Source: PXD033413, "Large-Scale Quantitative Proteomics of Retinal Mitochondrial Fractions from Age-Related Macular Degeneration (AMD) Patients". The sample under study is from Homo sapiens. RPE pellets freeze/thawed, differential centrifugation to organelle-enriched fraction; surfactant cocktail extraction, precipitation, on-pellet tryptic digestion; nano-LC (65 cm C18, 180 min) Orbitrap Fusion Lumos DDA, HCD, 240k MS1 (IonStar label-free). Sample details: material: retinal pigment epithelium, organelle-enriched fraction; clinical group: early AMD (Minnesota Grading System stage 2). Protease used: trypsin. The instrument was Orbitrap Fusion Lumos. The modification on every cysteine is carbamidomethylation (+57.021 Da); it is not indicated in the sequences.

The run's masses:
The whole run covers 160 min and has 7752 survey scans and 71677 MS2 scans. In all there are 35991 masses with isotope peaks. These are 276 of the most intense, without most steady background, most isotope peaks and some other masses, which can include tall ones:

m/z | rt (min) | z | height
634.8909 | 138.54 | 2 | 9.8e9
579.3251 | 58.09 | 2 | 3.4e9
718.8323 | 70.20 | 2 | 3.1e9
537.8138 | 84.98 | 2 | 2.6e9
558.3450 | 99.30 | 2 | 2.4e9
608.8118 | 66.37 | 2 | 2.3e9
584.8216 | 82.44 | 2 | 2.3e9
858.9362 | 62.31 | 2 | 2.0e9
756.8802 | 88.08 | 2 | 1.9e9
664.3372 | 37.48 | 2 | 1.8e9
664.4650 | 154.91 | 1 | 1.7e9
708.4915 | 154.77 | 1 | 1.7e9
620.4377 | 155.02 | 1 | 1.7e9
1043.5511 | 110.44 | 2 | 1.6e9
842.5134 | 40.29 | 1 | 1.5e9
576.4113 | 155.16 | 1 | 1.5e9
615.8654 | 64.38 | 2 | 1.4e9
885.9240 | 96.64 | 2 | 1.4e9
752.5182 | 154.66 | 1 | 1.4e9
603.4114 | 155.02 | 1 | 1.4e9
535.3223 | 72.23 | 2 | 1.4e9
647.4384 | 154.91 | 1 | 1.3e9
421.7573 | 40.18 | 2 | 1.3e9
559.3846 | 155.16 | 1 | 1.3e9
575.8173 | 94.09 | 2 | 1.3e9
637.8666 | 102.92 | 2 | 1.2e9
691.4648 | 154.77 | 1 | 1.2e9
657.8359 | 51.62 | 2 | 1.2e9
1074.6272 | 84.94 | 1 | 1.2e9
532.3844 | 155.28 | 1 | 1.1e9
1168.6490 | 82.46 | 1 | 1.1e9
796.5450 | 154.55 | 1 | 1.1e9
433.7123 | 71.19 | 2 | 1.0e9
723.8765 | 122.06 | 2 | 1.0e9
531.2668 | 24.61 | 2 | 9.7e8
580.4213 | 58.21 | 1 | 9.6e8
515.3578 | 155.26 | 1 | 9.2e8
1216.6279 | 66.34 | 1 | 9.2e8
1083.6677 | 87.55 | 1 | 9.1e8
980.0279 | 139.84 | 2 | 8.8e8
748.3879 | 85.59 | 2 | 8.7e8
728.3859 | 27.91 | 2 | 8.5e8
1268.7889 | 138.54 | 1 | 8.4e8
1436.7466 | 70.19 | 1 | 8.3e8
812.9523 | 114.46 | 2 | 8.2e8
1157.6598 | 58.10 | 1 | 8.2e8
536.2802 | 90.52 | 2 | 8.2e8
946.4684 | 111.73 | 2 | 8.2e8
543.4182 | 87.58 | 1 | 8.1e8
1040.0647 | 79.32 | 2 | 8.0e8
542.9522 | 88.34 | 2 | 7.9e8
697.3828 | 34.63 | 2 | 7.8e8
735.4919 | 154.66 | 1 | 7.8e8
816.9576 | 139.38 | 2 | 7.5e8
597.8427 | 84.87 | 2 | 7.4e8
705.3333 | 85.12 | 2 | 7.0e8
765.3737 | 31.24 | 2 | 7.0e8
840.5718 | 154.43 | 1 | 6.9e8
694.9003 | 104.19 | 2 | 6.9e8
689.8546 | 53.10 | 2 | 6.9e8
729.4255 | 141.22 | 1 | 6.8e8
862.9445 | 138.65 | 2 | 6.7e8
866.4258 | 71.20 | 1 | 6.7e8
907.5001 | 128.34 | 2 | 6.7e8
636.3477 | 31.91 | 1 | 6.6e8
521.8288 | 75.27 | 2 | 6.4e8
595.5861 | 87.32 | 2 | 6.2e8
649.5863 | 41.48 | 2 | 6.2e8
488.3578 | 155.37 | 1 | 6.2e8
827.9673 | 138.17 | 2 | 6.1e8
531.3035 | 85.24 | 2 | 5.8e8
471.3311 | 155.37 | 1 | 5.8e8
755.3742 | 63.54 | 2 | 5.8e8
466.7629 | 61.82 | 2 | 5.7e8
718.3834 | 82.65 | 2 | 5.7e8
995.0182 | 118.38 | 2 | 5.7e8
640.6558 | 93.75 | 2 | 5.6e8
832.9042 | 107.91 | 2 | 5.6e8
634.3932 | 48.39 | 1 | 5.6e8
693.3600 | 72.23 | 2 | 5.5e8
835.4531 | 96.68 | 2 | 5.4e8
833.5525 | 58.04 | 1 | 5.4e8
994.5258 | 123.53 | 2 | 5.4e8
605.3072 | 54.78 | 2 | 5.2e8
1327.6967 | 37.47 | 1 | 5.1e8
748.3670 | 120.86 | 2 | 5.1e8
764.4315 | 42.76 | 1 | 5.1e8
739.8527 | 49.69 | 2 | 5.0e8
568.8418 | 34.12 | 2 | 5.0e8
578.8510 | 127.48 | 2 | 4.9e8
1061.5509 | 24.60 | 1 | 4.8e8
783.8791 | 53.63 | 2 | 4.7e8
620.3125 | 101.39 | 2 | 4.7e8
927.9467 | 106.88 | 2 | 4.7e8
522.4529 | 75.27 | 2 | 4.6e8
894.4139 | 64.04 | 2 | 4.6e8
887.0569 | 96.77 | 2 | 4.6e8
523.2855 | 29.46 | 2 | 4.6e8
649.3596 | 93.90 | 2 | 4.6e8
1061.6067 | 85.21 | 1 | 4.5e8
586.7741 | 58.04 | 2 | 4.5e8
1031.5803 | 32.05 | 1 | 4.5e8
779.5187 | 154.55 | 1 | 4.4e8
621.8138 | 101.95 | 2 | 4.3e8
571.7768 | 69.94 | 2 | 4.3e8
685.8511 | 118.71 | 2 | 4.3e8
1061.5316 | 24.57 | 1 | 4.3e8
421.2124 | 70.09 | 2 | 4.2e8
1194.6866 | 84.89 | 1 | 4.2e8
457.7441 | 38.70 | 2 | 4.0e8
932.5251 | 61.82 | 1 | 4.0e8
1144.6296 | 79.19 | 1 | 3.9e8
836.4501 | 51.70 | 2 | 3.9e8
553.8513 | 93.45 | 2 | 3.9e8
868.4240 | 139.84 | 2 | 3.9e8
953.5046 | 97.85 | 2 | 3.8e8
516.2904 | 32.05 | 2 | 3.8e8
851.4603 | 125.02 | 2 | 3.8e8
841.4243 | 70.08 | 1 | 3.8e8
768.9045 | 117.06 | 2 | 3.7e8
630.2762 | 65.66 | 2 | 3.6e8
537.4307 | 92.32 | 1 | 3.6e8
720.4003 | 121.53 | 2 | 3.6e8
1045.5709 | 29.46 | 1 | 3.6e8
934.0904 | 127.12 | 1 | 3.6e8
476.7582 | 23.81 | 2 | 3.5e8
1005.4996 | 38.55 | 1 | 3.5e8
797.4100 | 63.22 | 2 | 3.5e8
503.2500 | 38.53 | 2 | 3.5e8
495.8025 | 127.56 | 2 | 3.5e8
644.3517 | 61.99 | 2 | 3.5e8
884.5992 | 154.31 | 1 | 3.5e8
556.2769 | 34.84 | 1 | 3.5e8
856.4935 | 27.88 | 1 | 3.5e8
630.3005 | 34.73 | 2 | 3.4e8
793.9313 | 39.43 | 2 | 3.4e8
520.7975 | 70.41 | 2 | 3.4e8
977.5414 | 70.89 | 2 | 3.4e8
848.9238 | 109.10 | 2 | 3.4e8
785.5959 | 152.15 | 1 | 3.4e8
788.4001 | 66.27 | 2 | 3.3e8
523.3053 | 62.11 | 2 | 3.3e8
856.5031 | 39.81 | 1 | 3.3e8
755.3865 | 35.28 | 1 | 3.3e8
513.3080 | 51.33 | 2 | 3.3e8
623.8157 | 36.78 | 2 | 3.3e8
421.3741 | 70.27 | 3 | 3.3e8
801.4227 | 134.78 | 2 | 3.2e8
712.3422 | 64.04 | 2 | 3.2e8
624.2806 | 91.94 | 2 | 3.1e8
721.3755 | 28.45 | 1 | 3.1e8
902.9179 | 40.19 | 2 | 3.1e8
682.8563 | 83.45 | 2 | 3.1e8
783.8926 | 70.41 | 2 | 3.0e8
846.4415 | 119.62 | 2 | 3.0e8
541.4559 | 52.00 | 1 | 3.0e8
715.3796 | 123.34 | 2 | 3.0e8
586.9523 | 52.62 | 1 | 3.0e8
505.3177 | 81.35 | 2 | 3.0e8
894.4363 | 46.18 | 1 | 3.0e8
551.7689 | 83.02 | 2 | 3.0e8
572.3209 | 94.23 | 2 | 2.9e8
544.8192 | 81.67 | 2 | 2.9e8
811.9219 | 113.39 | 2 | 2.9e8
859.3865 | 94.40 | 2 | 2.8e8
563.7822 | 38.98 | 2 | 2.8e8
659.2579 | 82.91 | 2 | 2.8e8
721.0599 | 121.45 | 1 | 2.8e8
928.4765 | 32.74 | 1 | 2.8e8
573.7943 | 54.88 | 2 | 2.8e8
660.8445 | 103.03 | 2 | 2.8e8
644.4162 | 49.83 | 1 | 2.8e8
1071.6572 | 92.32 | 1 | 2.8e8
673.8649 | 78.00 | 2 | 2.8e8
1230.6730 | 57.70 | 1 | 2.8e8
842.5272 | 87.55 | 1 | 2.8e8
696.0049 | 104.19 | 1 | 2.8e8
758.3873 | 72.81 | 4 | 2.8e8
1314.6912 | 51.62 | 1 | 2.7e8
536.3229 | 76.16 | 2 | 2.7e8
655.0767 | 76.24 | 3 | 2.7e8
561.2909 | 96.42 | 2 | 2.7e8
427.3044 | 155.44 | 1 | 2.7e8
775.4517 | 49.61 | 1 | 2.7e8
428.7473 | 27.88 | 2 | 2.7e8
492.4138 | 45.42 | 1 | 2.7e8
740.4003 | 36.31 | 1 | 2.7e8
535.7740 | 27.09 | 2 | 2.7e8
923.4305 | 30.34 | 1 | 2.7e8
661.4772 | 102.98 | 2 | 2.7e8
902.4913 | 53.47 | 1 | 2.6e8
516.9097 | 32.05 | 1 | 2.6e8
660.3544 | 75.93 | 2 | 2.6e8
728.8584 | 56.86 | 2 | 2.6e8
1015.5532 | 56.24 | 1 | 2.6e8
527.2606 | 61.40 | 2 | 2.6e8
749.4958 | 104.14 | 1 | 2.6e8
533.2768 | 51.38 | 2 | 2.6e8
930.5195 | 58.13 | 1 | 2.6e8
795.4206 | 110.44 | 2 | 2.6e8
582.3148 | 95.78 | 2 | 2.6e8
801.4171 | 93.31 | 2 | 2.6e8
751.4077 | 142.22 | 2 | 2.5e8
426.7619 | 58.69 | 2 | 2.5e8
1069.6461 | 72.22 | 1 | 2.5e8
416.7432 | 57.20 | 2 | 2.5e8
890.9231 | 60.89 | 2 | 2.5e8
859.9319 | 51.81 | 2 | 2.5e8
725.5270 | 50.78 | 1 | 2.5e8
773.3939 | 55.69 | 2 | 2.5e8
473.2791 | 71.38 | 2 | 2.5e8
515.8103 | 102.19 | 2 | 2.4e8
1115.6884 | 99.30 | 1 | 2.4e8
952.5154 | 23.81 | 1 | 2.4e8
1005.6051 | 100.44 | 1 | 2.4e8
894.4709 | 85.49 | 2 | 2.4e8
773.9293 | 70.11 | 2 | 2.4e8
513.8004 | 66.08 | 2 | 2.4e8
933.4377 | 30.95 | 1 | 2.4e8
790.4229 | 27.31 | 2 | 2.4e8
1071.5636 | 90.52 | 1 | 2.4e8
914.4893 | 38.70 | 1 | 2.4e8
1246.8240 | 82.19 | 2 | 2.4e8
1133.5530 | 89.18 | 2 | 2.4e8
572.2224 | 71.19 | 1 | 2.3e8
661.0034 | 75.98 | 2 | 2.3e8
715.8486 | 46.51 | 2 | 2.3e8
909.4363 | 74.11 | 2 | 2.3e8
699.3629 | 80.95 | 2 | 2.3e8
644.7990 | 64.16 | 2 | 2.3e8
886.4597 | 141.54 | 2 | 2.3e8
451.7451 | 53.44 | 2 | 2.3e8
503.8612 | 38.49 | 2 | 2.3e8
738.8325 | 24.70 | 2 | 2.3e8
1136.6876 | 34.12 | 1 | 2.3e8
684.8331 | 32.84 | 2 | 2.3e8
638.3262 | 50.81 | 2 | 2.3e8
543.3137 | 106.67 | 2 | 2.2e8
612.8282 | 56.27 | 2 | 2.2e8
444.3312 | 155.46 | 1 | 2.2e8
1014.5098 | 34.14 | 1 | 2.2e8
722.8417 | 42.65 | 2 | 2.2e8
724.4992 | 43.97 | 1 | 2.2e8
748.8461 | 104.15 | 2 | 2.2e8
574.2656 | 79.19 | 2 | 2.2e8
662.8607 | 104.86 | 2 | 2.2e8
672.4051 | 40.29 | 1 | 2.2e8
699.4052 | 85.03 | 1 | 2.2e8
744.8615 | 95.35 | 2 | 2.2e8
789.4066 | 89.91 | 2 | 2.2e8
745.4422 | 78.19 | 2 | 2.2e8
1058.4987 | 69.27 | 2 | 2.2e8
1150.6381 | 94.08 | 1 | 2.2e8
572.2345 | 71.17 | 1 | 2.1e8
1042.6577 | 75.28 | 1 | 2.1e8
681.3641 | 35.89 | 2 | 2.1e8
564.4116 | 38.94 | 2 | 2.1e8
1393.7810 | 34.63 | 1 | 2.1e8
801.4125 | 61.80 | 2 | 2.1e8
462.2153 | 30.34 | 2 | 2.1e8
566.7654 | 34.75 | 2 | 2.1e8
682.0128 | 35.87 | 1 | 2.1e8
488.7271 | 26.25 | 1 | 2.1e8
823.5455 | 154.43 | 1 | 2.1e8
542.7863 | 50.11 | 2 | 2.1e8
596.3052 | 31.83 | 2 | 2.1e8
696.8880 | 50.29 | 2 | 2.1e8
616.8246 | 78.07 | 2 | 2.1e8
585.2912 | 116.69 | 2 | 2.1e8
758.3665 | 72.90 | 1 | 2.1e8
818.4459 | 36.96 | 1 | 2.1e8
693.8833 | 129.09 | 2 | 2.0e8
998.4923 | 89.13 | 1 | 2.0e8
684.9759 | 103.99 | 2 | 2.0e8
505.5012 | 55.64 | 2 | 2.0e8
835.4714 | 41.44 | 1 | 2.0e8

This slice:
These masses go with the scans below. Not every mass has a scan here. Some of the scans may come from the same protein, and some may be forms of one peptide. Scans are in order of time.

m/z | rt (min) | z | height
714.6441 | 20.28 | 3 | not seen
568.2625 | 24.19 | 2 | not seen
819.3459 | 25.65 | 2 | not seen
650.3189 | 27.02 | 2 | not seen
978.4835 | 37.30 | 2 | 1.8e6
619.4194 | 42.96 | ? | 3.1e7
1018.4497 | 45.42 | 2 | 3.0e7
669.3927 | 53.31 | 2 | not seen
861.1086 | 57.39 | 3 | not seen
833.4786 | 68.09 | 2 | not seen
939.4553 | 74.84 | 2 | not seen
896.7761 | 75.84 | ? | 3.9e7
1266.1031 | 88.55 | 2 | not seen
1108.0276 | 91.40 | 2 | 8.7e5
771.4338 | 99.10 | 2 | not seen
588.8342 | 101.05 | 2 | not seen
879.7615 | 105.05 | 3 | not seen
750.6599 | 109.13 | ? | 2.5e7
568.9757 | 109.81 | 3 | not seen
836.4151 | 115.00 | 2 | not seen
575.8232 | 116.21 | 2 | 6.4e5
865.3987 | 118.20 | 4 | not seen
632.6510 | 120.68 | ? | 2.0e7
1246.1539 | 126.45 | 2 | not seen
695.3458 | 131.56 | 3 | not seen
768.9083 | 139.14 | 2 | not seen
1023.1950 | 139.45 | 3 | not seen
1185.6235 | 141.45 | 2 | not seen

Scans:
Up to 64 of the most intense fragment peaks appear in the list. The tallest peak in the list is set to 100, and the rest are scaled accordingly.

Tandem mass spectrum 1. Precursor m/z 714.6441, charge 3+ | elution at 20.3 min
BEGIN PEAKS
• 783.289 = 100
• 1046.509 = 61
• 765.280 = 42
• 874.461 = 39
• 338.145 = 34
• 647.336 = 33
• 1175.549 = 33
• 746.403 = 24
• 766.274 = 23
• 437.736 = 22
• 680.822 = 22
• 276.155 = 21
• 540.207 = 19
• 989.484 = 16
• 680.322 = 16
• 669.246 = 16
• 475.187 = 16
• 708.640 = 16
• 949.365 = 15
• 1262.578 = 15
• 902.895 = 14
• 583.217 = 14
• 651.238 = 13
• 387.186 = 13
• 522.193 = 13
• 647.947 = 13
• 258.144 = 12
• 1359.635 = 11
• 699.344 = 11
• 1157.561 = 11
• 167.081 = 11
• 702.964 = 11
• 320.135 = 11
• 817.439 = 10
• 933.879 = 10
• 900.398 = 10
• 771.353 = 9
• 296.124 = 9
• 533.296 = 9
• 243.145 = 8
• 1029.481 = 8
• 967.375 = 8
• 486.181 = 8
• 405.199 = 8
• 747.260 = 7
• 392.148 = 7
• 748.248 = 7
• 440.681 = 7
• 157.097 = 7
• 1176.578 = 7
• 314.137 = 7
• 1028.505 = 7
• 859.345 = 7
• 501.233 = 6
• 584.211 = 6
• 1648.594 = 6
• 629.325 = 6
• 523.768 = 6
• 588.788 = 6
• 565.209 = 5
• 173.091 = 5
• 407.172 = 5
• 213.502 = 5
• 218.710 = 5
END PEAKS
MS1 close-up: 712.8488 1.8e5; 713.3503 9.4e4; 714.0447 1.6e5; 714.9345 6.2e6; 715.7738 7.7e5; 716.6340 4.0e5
Peak identities:
  276.16 y2 +EK
  405.20 y3 +E
  533.30 y4 +K
  647.34 y5 +N
  746.40 y6 +V
  817.44 y7 +A
  874.46 y8 +G
  437.74 y8²⁺
  989.48 y9 +D
  1046.51 y10 +G
  1175.55 y11 +E
  1262.58 y12 +S
  1359.64 y13 +P
  680.32 y13²⁺
  902.90 y17²⁺
  647.95 y18³⁺ +H
  338.15 b3 +EAH
  540.21 b5 +SD
  669.25 b6 +E
  783.29 b7 +N
  392.15 b7²⁺
  967.38 b9 +PS
  258.14 y2-H2O
  387.19 y3-H2O
  629.33 y5-H2O
  1028.51 y10-H2O
  1029.48 y10-NH3
  320.14 b3-H2O
  522.19 b5-H2O
  651.24 b6-H2O
  765.28 b7-H2O
  949.37 b9-H2O
  475.19 b9-H2O²⁺
  173.09 a2
  708.64 precursor-H2O³⁺
  243.15 internal-NK
  486.18 internal-PSEGD
  501.23 internal-NKEE
  680.82 y13²⁺ iso1
Proposed sequence: EAHSDENPSEGDGAVNKEEK 0.99
Source protein: Rho guanine nucleotide exchange factor 12 (ARHGEF12, Q9NZN5)

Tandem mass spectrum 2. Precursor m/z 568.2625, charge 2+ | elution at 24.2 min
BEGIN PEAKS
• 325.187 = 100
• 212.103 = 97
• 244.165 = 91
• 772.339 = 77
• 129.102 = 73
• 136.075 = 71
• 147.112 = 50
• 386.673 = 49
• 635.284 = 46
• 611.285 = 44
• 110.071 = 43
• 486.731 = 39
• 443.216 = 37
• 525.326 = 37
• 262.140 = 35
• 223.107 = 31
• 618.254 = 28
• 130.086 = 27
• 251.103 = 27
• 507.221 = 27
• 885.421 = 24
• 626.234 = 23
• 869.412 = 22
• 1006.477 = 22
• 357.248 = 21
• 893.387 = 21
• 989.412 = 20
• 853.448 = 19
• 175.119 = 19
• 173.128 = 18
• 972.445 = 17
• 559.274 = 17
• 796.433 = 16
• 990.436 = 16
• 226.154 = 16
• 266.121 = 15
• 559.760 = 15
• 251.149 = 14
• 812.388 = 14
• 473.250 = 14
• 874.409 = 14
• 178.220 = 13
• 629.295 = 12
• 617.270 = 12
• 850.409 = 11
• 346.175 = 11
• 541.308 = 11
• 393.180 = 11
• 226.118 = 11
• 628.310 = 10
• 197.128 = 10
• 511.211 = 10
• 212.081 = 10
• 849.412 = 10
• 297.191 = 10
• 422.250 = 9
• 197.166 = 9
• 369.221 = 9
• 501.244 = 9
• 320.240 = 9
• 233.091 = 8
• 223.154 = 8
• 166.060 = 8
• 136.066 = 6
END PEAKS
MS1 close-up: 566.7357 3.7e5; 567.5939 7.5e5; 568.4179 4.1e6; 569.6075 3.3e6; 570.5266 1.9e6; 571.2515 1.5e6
Peak identities:
  147.11 y1 +K
  262.14 y2 +D
  393.18 y3 +M
  507.22 y4 +N
  635.28 y5 +Q
  772.34 y6 +H
  386.67 y6²⁺
  885.42 y7 +L
  443.22 y7²⁺
  972.45 y8 +S
  486.73 y8²⁺
  251.10 b2 +YS
  501.24 b4 +LH
  629.30 b5 +Q
  989.41 b8 +NMD
  129.10 y1-H2O
  130.09 y1-NH3
  617.27 y5-H2O
  618.25 y5-NH3
  233.09 b2-H2O
  346.18 b3-H2O
  611.29 b5-H2O
  223.11 a2
  473.25 a4
  223.15 internal-LH-CO
  251.15 internal-LH
  110.07 imm. H
  136.08 imm. Y
Proposed sequence: YSLHQNMDK 0.99
Source protein: Monoacylglycerol lipase ABHD6 (ABHD6, Q9BV23)

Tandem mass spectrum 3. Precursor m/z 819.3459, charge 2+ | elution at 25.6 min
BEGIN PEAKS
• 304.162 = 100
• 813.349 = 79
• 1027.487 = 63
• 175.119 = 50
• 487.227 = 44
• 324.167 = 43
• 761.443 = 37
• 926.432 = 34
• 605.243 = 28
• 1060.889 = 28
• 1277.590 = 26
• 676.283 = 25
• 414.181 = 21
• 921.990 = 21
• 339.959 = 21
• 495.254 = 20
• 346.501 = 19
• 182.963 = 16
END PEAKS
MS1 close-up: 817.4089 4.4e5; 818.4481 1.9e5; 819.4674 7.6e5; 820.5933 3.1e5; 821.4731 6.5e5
Peak identities:
  175.12 y1 +R
  304.16 y2 +E
  605.24 y5 +EGD
  676.28 y6 +A
  813.35 y7 +H
  926.43 y8 +I
  1027.49 y9 +T
  1277.59 y11 +SY
Proposed sequence: EACSYTIHAEGDER 0.99
Source protein: Malonate--CoA ligase ACSF3, mitochondrial (ACSF3, Q4G176)

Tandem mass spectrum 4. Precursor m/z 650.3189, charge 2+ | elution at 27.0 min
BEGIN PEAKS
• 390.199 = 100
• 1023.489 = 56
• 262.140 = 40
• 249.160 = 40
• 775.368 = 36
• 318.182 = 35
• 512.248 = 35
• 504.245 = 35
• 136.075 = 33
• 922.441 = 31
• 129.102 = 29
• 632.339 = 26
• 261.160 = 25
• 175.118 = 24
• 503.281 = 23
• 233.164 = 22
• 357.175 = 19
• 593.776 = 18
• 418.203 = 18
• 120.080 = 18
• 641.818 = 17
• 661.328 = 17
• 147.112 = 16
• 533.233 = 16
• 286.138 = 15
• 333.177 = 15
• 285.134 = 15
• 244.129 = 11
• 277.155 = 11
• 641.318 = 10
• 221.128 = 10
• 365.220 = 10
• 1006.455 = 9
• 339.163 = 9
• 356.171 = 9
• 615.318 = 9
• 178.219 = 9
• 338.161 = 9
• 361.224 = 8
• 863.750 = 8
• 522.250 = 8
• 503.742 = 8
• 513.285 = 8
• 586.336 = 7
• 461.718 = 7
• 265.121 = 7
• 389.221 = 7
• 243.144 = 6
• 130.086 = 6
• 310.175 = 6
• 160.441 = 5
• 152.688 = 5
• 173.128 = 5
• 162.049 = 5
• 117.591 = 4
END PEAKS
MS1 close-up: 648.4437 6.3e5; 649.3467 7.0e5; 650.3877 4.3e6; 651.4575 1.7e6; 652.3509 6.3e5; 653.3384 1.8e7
Peak identities:
  175.12 y1 +R
  418.20 y3 +QD
  533.23 y4 +D
  661.33 y5 +K
  775.37 y6 +N
  922.44 y7 +F
  461.72 y7²⁺
  1023.49 y8 +T
  512.25 y8²⁺
  593.78 y9²⁺ +Y
  277.16 b2 +IY
  1006.46 y8-NH3
  503.74 y8-NH3²⁺
  249.16 a2
  641.32 precursor-H2O²⁺
  641.82 precursor-NH3²⁺
  243.14 internal-NK
  244.13 internal-KD
  120.08 imm. F
  136.08 imm. Y
Proposed sequence: IYTFNKDQDR 0.99
Source protein: UBX domain-containing protein 6 (UBXN6, Q9BZV1)

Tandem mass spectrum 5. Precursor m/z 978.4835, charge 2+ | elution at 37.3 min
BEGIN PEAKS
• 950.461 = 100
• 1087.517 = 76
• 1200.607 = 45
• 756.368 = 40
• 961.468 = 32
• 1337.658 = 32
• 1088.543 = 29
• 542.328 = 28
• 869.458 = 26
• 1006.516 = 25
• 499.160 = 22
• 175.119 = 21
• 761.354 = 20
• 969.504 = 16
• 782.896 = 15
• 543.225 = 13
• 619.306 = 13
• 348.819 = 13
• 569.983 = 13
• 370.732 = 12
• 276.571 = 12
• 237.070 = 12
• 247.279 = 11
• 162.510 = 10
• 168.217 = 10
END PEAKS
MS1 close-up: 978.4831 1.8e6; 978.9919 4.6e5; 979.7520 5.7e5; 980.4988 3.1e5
Peak identities:
  175.12 y1 +R
  950.46 y7
  1087.52 y8 +H
  1200.61 y9 +L
  1337.66 y10 +H
  782.90 y12²⁺ +NI
  619.31 b5
  756.37 b6 +H
  869.46 b7 +L
  1006.52 b8 +H
Proposed sequence: YLDNIHLHPEEEKYR 0.90
Source protein: UBX domain-containing protein 6 (UBXN6, Q9BZV1)

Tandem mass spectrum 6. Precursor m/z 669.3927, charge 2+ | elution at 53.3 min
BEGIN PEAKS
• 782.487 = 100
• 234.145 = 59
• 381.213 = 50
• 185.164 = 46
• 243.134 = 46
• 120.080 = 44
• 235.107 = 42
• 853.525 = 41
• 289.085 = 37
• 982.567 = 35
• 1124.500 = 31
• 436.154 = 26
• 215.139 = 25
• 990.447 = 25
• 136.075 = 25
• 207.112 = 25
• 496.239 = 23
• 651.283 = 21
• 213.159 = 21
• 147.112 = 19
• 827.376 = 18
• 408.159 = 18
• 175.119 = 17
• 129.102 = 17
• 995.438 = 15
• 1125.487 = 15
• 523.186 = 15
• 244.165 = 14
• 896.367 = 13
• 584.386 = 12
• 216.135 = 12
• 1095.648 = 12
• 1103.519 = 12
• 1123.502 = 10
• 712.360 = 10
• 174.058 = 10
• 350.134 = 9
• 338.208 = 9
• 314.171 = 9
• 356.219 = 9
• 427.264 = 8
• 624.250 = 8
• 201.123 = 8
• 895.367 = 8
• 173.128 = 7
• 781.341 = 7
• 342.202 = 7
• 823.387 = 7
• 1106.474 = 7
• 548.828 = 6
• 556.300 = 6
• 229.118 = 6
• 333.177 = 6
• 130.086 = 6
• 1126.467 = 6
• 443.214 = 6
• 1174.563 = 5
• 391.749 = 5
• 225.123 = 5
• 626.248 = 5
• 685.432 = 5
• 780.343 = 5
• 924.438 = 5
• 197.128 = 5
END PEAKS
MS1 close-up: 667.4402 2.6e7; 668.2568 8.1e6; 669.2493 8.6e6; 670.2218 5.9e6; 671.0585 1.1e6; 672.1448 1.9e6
Peak identities:
  175.12 y1 +R
  584.39 y5
  685.43 y6 +T
  782.49 y7 +P
  391.75 y7²⁺
  853.53 y8 +A
  427.26 y8²⁺
  982.57 y9 +E
  1095.65 y10 +L
  243.13 b2 +EL
  356.22 b3 +L
  556.30 b5 +EA
  225.12 b2-H2O
  338.21 b3-H2O
  215.14 a2
  314.17 internal-LEA
Proposed sequence: ELLEAPTPALKR 0.99
Source protein: Glycogen [starch] synthase, muscle (GYS1, P13807)

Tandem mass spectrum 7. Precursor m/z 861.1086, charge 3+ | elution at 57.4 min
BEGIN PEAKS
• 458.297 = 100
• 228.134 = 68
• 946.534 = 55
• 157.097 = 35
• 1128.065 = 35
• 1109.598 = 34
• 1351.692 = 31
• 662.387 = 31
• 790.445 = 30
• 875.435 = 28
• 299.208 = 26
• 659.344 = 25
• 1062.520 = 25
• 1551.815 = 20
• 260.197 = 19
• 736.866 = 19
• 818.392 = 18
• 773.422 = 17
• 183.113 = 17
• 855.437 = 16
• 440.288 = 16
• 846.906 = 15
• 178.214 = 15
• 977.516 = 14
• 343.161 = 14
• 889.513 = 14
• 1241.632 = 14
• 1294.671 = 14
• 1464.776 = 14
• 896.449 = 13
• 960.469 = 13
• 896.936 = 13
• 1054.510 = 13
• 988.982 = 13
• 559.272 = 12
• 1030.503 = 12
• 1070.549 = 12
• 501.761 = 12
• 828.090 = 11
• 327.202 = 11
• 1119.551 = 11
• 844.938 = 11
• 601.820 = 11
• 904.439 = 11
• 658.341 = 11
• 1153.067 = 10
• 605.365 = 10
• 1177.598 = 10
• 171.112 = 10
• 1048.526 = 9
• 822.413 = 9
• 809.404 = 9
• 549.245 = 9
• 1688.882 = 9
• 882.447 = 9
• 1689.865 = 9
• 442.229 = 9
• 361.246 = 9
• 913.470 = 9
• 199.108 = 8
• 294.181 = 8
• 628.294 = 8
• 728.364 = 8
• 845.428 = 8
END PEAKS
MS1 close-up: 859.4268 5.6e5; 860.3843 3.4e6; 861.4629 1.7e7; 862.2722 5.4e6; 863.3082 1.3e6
Peak identities:
  260.20 y2 +IK
  361.25 y3 +T
  458.30 y4 +P
  605.37 y5 +F
  662.39 y6 +G
  790.45 y7 +Q
  889.51 y8 +V
  946.53 y9 +G
  1109.60 y10 +Y
  1294.67 y12 +GQ
  1351.69 y13 +G
  1464.78 y14 +L
  1551.82 y15 +S
  1688.88 y16 +H
  844.94 y16²⁺
  913.47 y17²⁺ +H
  977.52 y18²⁺ +K
  1070.55 y20²⁺ +AD
  1128.07 y21²⁺ +D
  1177.60 y22²⁺ +V
  1241.63 y24²⁺ +GA
  828.09 y24³⁺
  157.10 b2 +VG
  228.13 b3 +A
  327.20 b4 +V
  442.23 b5 +D
  628.29 b7 +AD
  1030.50 b10 +KHH
  559.27 b11²⁺ +S
  736.87 b15²⁺
  818.39 b16²⁺ +Y
  846.91 b17²⁺ +G
  896.45 b18²⁺ +V
  960.47 b19²⁺ +Q
  988.98 b20²⁺ +G
  1062.52 b21²⁺ +F
  440.29 y4-H2O
  294.18 y5-H2O²⁺
  773.42 y7-NH3
  1119.55 y21-NH3²⁺
  875.44 b9-H2O
  299.21 a4
  855.44 precursor-NH3³⁺
  171.11 internal-AV
  199.11 internal-PT
  343.16 internal-GAVD
Proposed sequence: VGAVDADKHHSLGGQYGVQGFPTIK 0.99
Source protein: Protein disulfide-isomerase A6 (PDIA6, Q15084)

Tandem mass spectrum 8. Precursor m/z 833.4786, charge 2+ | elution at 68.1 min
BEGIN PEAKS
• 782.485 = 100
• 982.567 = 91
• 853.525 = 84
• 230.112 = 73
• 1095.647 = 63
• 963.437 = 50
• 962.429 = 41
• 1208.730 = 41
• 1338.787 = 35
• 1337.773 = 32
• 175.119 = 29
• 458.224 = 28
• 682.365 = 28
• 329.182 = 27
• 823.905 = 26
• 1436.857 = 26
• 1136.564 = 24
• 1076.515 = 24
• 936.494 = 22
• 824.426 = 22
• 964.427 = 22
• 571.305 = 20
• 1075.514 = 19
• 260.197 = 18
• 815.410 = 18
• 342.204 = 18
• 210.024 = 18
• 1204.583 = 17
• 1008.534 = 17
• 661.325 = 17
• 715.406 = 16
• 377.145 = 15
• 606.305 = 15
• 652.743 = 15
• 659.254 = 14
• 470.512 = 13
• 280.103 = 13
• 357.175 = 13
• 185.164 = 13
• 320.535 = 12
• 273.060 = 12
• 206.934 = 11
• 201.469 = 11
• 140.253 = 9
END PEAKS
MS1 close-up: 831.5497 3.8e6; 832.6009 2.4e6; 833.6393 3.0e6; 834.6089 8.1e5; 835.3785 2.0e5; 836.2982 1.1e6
Against scan 6, the neutral mass is about 328.17 Da heavier. Recurring here: scan 6's y1, y7, y8, y9 and y10. Moved by the same mass: that scan's b2 to 571.31 (b5 here).
Peak identities:
  175.12 y1 +R
  782.49 y7
  853.53 y8 +A
  982.57 y9 +E
  1095.65 y10 +L
  1208.73 y11 +L
  1337.77 y12 +E
  1436.86 y13 +V
  230.11 b2 +TQ
  329.18 b3 +V
  458.22 b4 +E
  571.31 b5 +L
  342.20 internal-VEL
  357.18 internal-QVE
  1338.79 y12 iso1
Proposed sequence: TQVELLEAPTPALKR 0.99
Source protein: Glycogen [starch] synthase, muscle (GYS1, P13807)

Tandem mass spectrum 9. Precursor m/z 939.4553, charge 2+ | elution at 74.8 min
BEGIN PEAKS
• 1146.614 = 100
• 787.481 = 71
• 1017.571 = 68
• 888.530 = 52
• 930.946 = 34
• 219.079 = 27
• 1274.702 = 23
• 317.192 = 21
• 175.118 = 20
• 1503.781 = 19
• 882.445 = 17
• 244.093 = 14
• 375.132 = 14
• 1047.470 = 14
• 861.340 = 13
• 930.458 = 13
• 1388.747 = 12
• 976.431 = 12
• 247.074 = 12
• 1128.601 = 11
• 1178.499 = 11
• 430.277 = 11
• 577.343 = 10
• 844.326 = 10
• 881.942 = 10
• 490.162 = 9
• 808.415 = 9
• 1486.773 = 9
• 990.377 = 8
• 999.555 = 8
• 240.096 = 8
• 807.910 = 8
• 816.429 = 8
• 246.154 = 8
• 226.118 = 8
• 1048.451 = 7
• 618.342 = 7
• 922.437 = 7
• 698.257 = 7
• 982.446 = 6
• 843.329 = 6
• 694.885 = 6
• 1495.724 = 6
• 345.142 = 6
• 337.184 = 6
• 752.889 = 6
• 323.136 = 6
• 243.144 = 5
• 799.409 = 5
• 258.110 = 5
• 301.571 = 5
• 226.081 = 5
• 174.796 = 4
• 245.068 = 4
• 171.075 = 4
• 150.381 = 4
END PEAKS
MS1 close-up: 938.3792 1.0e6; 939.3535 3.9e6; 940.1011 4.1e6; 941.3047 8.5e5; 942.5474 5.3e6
Peak identities:
  175.12 y1 +R
  246.15 y2 +A
  317.19 y3 +A
  430.28 y4 +L
  577.34 y5 +F
  787.48 y7 +PL
  888.53 y8 +T
  1017.57 y9 +E
  1146.61 y10 +E
  1274.70 y11 +K
  1388.75 y12 +N
  694.89 y12²⁺
  1503.78 y13 +D
  816.43 y14²⁺ +Q
  881.94 y15²⁺ +M
  247.07 b2 +DM
  375.13 b3 +Q
  490.16 b4 +D
  861.34 b7 +NKE
  990.38 b8 +E
  999.56 y9-H2O
  1128.60 y10-H2O
  807.91 y14-NH3²⁺
  843.33 b7-H2O
  219.08 a2
  930.46 precursor-H2O²⁺
  930.95 precursor-NH3²⁺
  243.14 internal-NK
  244.09 internal-QD
  808.42 y14-NH3²⁺ iso1
  882.45 y15²⁺ iso1
Proposed sequence: DMQDNKEETPLFLAAR 0.99
Source protein: Neurogenic locus notch homolog protein 2 (NOTCH2, Q04721)

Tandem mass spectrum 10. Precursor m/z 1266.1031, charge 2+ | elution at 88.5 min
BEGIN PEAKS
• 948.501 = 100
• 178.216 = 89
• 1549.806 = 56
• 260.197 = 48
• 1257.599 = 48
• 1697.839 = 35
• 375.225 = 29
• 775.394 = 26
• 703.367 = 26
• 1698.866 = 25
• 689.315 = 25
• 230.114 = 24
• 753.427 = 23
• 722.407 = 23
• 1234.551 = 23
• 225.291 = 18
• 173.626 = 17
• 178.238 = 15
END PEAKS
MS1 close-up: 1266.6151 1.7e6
Peak identities:
  260.20 y2 +LK
  375.23 y3 +D
  722.41 y6 +FTV
  948.50 y8 +PE
  703.37 y12²⁺
  1549.81 y14 +GS
  775.39 y14²⁺
  230.11 b2 +TQ
  1257.60 precursor-NH3²⁺
  689.32 internal-PEFTVD
Proposed sequence: TQGSSTSWFGSNQSKPEFTVDLK 0.90
Source protein: Rho GTPase-activating protein 12 (ARHGAP12, Q8IWW6)

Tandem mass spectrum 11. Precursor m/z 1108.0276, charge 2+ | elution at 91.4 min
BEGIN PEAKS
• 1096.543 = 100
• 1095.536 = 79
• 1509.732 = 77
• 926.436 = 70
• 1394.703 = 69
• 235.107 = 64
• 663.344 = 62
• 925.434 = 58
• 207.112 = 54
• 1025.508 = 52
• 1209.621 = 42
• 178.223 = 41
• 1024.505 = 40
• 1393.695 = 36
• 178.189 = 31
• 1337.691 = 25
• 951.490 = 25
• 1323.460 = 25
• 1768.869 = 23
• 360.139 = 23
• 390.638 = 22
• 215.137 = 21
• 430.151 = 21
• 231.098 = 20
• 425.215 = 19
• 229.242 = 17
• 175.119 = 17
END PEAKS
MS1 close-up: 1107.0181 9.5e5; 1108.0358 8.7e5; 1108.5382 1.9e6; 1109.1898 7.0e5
Peak identities: -
Proposed sequence: unknown

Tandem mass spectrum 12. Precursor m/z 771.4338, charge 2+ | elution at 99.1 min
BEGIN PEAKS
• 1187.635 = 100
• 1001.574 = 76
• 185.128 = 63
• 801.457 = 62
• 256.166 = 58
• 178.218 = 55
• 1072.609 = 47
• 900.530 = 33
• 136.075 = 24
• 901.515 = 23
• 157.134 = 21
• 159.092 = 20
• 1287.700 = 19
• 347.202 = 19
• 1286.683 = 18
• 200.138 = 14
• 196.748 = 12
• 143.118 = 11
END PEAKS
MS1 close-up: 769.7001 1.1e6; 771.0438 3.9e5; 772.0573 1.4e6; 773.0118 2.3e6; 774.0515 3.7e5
Peak identities:
  347.20 y3 +ASR[+14.0157]
  801.46 y7
  900.53 y8 +V
  1001.57 y9 +T
  1072.61 y10 +A
  1187.64 y11 +D
  185.13 b2 +LA
  256.17 b3 +A
  157.13 a2
Proposed sequence: LAAVDATVNQVLASR[+14.0157] 0.85
Source protein: Protein disulfide-isomerase A6 (PDIA6, Q15084)

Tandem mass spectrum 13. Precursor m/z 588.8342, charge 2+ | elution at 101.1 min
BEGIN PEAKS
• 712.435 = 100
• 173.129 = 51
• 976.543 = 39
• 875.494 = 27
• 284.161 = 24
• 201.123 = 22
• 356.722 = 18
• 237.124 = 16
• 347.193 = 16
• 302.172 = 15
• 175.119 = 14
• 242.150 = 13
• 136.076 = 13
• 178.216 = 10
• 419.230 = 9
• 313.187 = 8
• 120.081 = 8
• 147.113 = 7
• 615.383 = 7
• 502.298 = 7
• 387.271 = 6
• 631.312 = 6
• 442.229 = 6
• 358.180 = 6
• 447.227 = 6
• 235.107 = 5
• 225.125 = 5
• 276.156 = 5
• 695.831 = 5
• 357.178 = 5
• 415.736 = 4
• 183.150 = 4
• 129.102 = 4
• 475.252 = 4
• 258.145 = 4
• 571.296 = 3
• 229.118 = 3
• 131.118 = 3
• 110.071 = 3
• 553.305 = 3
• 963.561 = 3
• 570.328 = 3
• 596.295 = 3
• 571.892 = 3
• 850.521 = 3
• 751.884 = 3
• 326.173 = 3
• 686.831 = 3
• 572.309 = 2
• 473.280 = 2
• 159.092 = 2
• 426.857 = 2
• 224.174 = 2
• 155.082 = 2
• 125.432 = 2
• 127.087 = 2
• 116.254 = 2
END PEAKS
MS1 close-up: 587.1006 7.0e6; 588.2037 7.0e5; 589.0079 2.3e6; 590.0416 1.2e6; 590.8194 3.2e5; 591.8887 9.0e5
Peak identities:
  175.12 y1 +R
  387.27 y3 +LV
  502.30 y4 +D
  615.38 y5 +L
  712.44 y6 +P
  356.72 y6²⁺
  875.49 y7 +Y
  976.54 y8 +T
  201.12 b2 +SL
  302.17 b3 +T
  284.16 b3-H2O
  447.23 b4-H2O
  173.13 a2
  229.12 internal-LD
  326.17 internal-PLD
  475.25 internal-LTYP
  136.08 imm. Y
Proposed sequence: SLTYPLDLVR 0.99
Source protein: Mitochondrial coenzyme A transporter SLC25A42 (SLC25A42, Q86VD7)

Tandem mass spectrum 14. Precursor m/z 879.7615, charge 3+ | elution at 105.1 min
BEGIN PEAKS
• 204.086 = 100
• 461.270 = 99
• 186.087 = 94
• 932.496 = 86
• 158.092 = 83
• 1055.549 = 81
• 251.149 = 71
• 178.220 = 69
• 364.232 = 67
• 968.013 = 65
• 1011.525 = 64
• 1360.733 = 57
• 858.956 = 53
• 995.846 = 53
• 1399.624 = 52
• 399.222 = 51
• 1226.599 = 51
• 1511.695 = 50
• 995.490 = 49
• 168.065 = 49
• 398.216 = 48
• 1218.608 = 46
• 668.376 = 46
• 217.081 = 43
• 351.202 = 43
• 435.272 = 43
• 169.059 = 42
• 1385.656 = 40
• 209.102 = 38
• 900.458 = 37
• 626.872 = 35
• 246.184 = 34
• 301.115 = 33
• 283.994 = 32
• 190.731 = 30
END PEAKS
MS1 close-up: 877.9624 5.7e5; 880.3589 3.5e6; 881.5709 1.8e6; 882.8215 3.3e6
Peak identities:
  246.18 y2 +VK
  461.27 y4 +SQ
  858.96 y15²⁺
  932.50 y16²⁺ +F
  968.01 y17²⁺ +A
  1011.53 y18²⁺ +S
  1226.60 y22²⁺
  186.09 b2 +NA
  301.12 b3 +D
  169.06 b2-NH3
  158.09 a2
Proposed sequence: NADNNSSAFTALSEERDQLLSQVK 0.90
Source protein: Golgin subfamily B member 1 (GOLGB1, Q14789)

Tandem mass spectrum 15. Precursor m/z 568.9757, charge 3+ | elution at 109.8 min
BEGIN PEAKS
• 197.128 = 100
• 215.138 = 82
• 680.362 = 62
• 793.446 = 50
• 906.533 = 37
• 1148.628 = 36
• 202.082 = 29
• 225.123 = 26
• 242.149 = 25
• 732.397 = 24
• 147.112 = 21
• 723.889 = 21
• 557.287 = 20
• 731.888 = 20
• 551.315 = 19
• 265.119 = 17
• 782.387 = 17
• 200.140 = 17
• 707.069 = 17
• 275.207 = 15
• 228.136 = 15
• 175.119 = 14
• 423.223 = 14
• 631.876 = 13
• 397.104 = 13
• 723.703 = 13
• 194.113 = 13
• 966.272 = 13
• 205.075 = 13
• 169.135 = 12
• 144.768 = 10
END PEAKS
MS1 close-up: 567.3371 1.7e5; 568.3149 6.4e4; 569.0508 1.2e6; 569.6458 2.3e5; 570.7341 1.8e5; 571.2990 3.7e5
Peak identities:
  147.11 y1 +K
  275.21 y2 +K
  551.32 y4 +EF
  680.36 y5 +E
  793.45 y6 +I
  906.53 y7 +L
  1148.63 y9 +NQ
  731.89 y12²⁺ +SNL
  557.29 b5
  225.12 b2-H2O
  215.14 a2
  200.14 internal-NL-CO
  202.08 internal-SN
  228.14 internal-NL
  242.15 internal-QL
Proposed sequence: EISNLNQLIEEFKK 0.99
Source protein: Golgin subfamily B member 1 (GOLGB1, Q14789)

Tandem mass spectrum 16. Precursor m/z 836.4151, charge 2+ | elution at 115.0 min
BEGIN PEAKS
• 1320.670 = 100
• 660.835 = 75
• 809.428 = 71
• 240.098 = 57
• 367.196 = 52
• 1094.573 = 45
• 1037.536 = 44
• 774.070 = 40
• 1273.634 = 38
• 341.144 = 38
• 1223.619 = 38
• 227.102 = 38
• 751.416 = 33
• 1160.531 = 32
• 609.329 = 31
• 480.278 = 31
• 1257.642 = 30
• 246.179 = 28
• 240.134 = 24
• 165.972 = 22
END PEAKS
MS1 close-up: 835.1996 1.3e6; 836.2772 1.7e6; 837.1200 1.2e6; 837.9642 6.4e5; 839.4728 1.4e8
Peak identities:
  246.18 y2 +KV
  609.33 y5 +YAE
  1037.54 y9
  1094.57 y10 +G
  1223.62 y11 +E
  1320.67 y12 +P
  660.84 y12²⁺
  227.10 internal-PE
Proposed sequence: FGFPEGSVELYAEKV 0.90
Source protein: Small ribosomal subunit protein uS3 (RPS3, P23396)

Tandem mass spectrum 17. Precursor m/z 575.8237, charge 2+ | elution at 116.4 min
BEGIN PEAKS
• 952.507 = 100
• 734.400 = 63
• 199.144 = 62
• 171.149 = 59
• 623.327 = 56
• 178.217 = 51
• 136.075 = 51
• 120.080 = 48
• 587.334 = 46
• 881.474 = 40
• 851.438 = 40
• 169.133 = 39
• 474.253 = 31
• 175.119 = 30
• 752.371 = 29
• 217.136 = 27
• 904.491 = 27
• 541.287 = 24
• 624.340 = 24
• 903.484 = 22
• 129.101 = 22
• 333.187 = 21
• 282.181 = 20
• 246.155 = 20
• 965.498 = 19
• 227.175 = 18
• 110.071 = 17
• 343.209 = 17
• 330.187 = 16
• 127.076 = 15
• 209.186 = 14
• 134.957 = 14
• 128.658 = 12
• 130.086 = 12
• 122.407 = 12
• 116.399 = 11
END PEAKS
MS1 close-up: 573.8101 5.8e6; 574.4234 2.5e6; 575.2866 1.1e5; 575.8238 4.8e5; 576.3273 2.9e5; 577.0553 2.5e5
Peak identities:
  175.12 y1 +R
  246.16 y2 +A
  343.21 y3 +P
  474.25 y4 +M
  587.33 y5 +I
  734.40 y6 +F
  881.47 y7 +F
  952.51 y8 +A
  199.14 b2 +VV
  171.15 a2
  120.08 imm. F
Proposed sequence: VVAFFIMPAR 0.99
Source protein: Glycogen [starch] synthase, muscle (GYS1, P13807)

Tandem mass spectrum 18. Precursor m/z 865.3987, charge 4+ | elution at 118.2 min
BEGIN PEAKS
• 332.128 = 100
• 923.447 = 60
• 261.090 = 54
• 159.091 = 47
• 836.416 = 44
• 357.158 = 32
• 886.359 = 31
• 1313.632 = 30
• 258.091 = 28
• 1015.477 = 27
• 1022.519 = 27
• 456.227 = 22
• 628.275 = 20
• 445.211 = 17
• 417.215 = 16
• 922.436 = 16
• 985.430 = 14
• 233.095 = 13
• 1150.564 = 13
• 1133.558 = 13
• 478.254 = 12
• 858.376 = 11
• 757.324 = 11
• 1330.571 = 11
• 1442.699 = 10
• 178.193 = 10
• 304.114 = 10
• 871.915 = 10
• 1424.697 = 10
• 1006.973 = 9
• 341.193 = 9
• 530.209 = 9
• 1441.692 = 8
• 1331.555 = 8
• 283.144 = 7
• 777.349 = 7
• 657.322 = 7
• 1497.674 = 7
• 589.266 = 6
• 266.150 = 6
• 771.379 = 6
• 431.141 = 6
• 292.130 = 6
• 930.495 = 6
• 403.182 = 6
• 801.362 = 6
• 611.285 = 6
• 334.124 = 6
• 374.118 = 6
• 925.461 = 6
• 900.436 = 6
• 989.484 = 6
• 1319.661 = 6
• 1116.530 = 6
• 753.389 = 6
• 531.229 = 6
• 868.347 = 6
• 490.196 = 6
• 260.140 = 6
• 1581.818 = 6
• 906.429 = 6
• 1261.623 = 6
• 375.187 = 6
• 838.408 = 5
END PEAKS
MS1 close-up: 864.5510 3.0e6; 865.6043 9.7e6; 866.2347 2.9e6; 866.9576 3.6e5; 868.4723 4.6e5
Peak identities:
  341.19 y3 +GHK
  478.25 y4 +H
  836.42 y7 +PFN
  923.45 y8 +S
  1022.52 y9 +V
  1150.56 y10 +Q
  1313.63 y11 +Y
  657.32 y11²⁺
  1441.69 y12 +Q
  871.92 y15²⁺ +SDV
  922.44 y16²⁺ +T
  1015.48 y17²⁺ +W
  261.09 b2 +ME
  332.13 b3 +A
  445.21 b4 +I
  801.36 b7 +PCV
  900.44 b8 +V
  1330.57 b12
  906.43 y8-NH3
  1006.97 y17-NH3²⁺
  233.10 a2
  417.22 a4
  258.09 internal-PC
  292.13 internal-QY
  304.11 internal-TSD
  357.16 internal-PCV
  374.12 internal-DEE
  403.18 internal-TSDV
  431.14 internal-GDEE
  456.23 internal-PCVV
  490.20 internal-WTSD
  628.28 internal-PCVVGD
  159.09 imm. W
  1442.70 y12 iso1
Proposed sequence: MEAIPCVVGDEEVWTSDVQYQVSPFNHGHK 0.99
Source protein: Delta-1-pyrroline-5-carboxylate dehydrogenase, mitochondrial (ALDH4A1, P30038)

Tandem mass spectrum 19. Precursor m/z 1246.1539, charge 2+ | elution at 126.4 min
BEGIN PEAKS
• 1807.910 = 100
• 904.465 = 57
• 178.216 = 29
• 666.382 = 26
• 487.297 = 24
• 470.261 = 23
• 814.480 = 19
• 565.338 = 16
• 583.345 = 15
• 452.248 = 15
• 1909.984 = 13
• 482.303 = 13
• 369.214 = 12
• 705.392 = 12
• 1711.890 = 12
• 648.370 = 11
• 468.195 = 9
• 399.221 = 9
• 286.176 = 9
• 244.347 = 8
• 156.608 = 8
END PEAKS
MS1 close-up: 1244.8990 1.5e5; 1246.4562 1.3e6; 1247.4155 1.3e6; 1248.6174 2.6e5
Peak identities:
  487.30 y4
  814.48 y7 +VLD
  1807.91 y16
  904.47 y16²⁺
  399.22 b4
  470.26 b5 +A
  583.35 b6 +L
  452.25 b5-H2O
  565.34 b6-H2O
  666.38 b7-H2O
  286.18 internal-ALT
  369.21 internal-PSLA
Proposed sequence: TPSLALTPPQAEQEVDVLDVNVR 0.90
Source protein: Neurogenic locus notch homolog protein 2 (NOTCH2, Q04721)

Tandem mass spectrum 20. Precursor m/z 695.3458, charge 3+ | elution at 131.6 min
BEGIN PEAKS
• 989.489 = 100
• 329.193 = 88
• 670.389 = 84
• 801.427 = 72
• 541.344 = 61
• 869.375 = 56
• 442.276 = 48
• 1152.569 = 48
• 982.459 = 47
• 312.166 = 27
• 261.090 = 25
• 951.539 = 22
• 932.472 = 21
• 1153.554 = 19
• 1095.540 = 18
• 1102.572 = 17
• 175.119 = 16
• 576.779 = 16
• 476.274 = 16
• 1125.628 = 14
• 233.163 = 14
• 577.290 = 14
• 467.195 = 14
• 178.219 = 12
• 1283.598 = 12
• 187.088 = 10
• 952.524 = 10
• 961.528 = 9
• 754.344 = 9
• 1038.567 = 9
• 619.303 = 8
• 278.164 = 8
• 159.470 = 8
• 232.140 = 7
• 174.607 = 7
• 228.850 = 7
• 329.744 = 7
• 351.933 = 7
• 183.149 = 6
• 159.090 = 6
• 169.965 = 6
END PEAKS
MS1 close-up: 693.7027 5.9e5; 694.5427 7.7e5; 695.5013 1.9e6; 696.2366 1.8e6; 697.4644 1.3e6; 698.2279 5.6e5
Peak identities:
  175.12 y1 +R
  232.14 y2 +G
  329.19 y3 +P
  442.28 y4 +L
  541.34 y5 +V
  670.39 y6 +E
  801.43 y7 +M
  932.47 y8 +M
  989.49 y9 +G
  1102.57 y10 +L
  467.20 b4
  754.34 b7 +SSL
  869.38 b8 +D
  982.46 b9 +L
  1095.54 b10 +L
  1152.57 b11 +G
  576.78 b11²⁺
  1283.60 b12 +M
  312.17 y3-NH3
  261.09 internal-ME
Proposed sequence: SNHQSSLDLLGMMEVLPGR 0.99
Source protein: 1-acyl-sn-glycerol-3-phosphate acyltransferase alpha (AGPAT1, Q99943)

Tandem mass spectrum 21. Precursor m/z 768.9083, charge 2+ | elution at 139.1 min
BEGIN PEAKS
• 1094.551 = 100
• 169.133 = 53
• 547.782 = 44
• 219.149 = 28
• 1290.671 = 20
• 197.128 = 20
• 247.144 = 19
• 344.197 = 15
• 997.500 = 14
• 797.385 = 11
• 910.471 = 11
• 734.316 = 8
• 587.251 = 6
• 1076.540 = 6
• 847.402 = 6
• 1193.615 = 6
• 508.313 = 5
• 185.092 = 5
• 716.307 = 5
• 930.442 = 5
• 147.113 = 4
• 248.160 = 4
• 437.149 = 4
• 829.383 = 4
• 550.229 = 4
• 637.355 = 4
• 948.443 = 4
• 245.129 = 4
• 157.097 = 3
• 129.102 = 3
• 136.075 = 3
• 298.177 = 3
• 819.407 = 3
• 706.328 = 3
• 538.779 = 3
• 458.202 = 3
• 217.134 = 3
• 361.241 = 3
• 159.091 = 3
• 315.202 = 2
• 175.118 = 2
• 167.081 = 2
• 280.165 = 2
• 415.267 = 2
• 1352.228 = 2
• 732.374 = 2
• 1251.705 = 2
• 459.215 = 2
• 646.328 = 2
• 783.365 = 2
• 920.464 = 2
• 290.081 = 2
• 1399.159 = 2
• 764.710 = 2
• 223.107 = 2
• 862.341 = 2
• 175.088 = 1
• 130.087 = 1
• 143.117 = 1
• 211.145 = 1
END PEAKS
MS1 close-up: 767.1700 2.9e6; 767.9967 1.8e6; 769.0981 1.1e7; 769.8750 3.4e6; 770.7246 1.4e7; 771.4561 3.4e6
Peak identities:
  147.11 y1 +K
  248.16 y2 +T
  361.24 y3 +L
  508.31 y4 +F
  637.36 y5 +E
  797.39 y6 +C
  910.47 y7 +I
  997.50 y8 +S
  1094.55 y9 +P
  547.78 y9²⁺
  1193.62 y10 +V
  1290.67 y11 +P
  247.14 b2 +VF
  344.20 b3 +P
  129.10 y1-H2O
  130.09 y1-NH3
  1076.54 y9-H2O
  538.78 y9-H2O²⁺
  219.15 a2
  157.10 internal-PS-CO
  167.08 internal-PS-H2O
  169.13 internal-PV-CO
  185.09 internal-PS
  197.13 internal-PV
  217.13 internal-FP-CO
  245.13 internal-FP
  280.17 internal-PSI-H2O
  290.08 internal-CE
  298.18 internal-PSI
  437.15 internal-CEF
  458.20 internal-PSIC
  550.23 internal-ICEF
  587.25 internal-PSICE
  734.32 internal-PSICEF
Proposed sequence: VFPVPSICEFLTK 0.99
Source protein: Inositol 1,4,5-trisphosphate-gated calcium channel ITPR1 (ITPR1, Q14643)

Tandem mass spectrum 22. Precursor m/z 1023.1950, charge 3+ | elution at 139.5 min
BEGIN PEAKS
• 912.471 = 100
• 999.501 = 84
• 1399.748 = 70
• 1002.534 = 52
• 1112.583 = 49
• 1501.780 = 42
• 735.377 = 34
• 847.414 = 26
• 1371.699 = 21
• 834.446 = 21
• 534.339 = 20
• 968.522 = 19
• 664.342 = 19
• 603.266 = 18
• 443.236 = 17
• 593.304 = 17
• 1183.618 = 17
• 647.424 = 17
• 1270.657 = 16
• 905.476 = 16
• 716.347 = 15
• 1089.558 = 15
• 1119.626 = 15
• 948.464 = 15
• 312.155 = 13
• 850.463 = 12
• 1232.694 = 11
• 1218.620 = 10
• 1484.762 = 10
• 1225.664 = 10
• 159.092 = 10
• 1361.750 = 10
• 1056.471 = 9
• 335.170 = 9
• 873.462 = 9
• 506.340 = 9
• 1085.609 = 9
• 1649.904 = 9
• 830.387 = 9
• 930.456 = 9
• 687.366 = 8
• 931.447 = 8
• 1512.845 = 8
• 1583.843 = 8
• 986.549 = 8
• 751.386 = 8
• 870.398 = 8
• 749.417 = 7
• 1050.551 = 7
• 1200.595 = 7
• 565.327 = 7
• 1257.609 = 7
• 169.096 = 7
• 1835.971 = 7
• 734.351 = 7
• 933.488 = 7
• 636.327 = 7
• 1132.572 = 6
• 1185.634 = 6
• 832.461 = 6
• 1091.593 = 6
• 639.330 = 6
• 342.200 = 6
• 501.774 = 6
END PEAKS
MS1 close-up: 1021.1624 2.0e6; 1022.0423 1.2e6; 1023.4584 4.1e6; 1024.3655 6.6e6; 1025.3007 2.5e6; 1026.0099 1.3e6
Peak identities:
  443.24 y4
  603.27 y5 +C
  716.35 y6 +I
  912.47 y8 +PV
  999.50 y9 +S
  1112.58 y10 +L
  1183.62 y11 +A
  1270.66 y12 +S
  1371.70 y13 +T
  1484.76 y14 +L
  1583.84 y15 +V
  968.52 y19²⁺
  342.20 b3 +LLD
  847.41 b7
  948.46 b8 +T
  834.45 y16-NH3²⁺
  830.39 b7-NH3
  930.46 b8-H2O
  931.45 b8-NH3
Proposed sequence: LLDEYNVTPSPPGTVLTSALSPVICGPNR 0.99
Source protein: Neurogenic locus notch homolog protein 2 (NOTCH2, Q04721)
Probable second peptide in the scan: ESLSQPGDFVLSVLSDQPK (2+), giving y6 687.37, y8 873.46, y9 986.55, y10 1085.61, y14 1501.78

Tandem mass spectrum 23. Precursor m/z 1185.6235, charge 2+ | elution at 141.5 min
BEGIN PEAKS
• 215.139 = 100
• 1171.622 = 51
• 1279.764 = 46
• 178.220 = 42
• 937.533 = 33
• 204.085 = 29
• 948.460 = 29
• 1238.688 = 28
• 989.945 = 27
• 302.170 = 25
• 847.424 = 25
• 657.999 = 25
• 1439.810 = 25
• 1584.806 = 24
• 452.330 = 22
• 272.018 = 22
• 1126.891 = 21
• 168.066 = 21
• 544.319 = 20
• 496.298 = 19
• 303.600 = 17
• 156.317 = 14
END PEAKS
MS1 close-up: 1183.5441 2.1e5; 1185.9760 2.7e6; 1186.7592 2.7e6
Against scan 22, this peptide measures about 697.33 Da lighter. Shared peaks include scan 22's b7 and b8. Moved by the same mass: that scan's y8 to 215.14 (y2 here), y9 to 302.17 (y3 here).
Peak identities:
  215.14 y2 +PV
  302.17 y3 +S
  1238.69 y13
  847.42 b7
  948.46 b8 +T
Proposed sequence: LLDEYNVTPSPPGTVLTSALSPV 0.60
Source protein: Neurogenic locus notch homolog protein 2 (NOTCH2, Q04721), if the peptide is right

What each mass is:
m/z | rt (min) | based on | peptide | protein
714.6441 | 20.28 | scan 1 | EAHSDENPSEGDGAVNKEEK | ARHGEF12
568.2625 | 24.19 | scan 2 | YSLHQNMDK | ABHD6
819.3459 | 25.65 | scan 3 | EACSYTIHAEGDER | ACSF3
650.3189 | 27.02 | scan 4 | IYTFNKDQDR | UBXN6
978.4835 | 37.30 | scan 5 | YLDNIHLHPEEEKYR | UBXN6
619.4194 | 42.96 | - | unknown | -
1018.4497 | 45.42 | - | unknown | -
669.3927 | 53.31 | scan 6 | ELLEAPTPALKR | GYS1
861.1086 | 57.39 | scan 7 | VGAVDADKHHSLGGQYGVQGFPTIK | PDIA6
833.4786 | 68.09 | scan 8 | TQVELLEAPTPALKR | GYS1
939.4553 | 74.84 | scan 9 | DMQDNKEETPLFLAAR | NOTCH2
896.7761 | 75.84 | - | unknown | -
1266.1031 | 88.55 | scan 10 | TQGSSTSWFGSNQSKPEFTVDLK | ARHGAP12
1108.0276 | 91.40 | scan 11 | unknown | -
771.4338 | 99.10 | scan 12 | LAAVDATVNQVLASR[+14.0157] | PDIA6
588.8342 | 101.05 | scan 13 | SLTYPLDLVR | SLC25A42
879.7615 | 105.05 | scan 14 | NADNNSSAFTALSEERDQLLSQVK | GOLGB1
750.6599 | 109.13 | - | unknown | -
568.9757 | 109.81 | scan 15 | EISNLNQLIEEFKK | GOLGB1
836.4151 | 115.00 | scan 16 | FGFPEGSVELYAEKV | RPS3
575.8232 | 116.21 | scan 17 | VVAFFIMPAR | GYS1
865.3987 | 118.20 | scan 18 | MEAIPCVVGDEEVWTSDVQYQVSPFNHGHK | ALDH4A1
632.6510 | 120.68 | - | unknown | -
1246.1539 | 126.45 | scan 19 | TPSLALTPPQAEQEVDVLDVNVR | NOTCH2
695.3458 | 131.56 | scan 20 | SNHQSSLDLLGMMEVLPGR | AGPAT1
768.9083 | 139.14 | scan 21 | VFPVPSICEFLTK | ITPR1
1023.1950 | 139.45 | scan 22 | LLDEYNVTPSPPGTVLTSALSPVICGPNR | NOTCH2
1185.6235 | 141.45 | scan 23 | LLDEYNVTPSPPGTVLTSALSPV (uncertain) | NOTCH2, if the peptide is right

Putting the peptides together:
- Scans 4 and 5: 2 peptides of UBX domain-containing protein 6 (UBXN6, Q9BZV1). These scans cover residues 161-170 and 181-195 of its 441 residues.
- Scans 6, 8 and 17: 3 peptides of Glycogen [starch] synthase, muscle (GYS1, P13807). These scans cover residues 75-89 and 362-371 of its 737 residues.
- Scans 7 and 12: 2 peptides of Protein disulfide-isomerase A6 (PDIA6, Q15084). These scans cover residues 78-102 and 217-231 of its 440 residues.
- Scans 9, 19 and 22: 3 peptides of Neurogenic locus notch homolog protein 2 (NOTCH2, Q04721). These scans cover residues 1802-1824, 2004-2019 and 2061-2089 of its 2471 residues. Scan 23 may belong here too.
- Scans 14 and 15: 2 peptides of Golgin subfamily B member 1 (GOLGB1, Q14789). These scans cover residues 717-754 of its 3259 residues.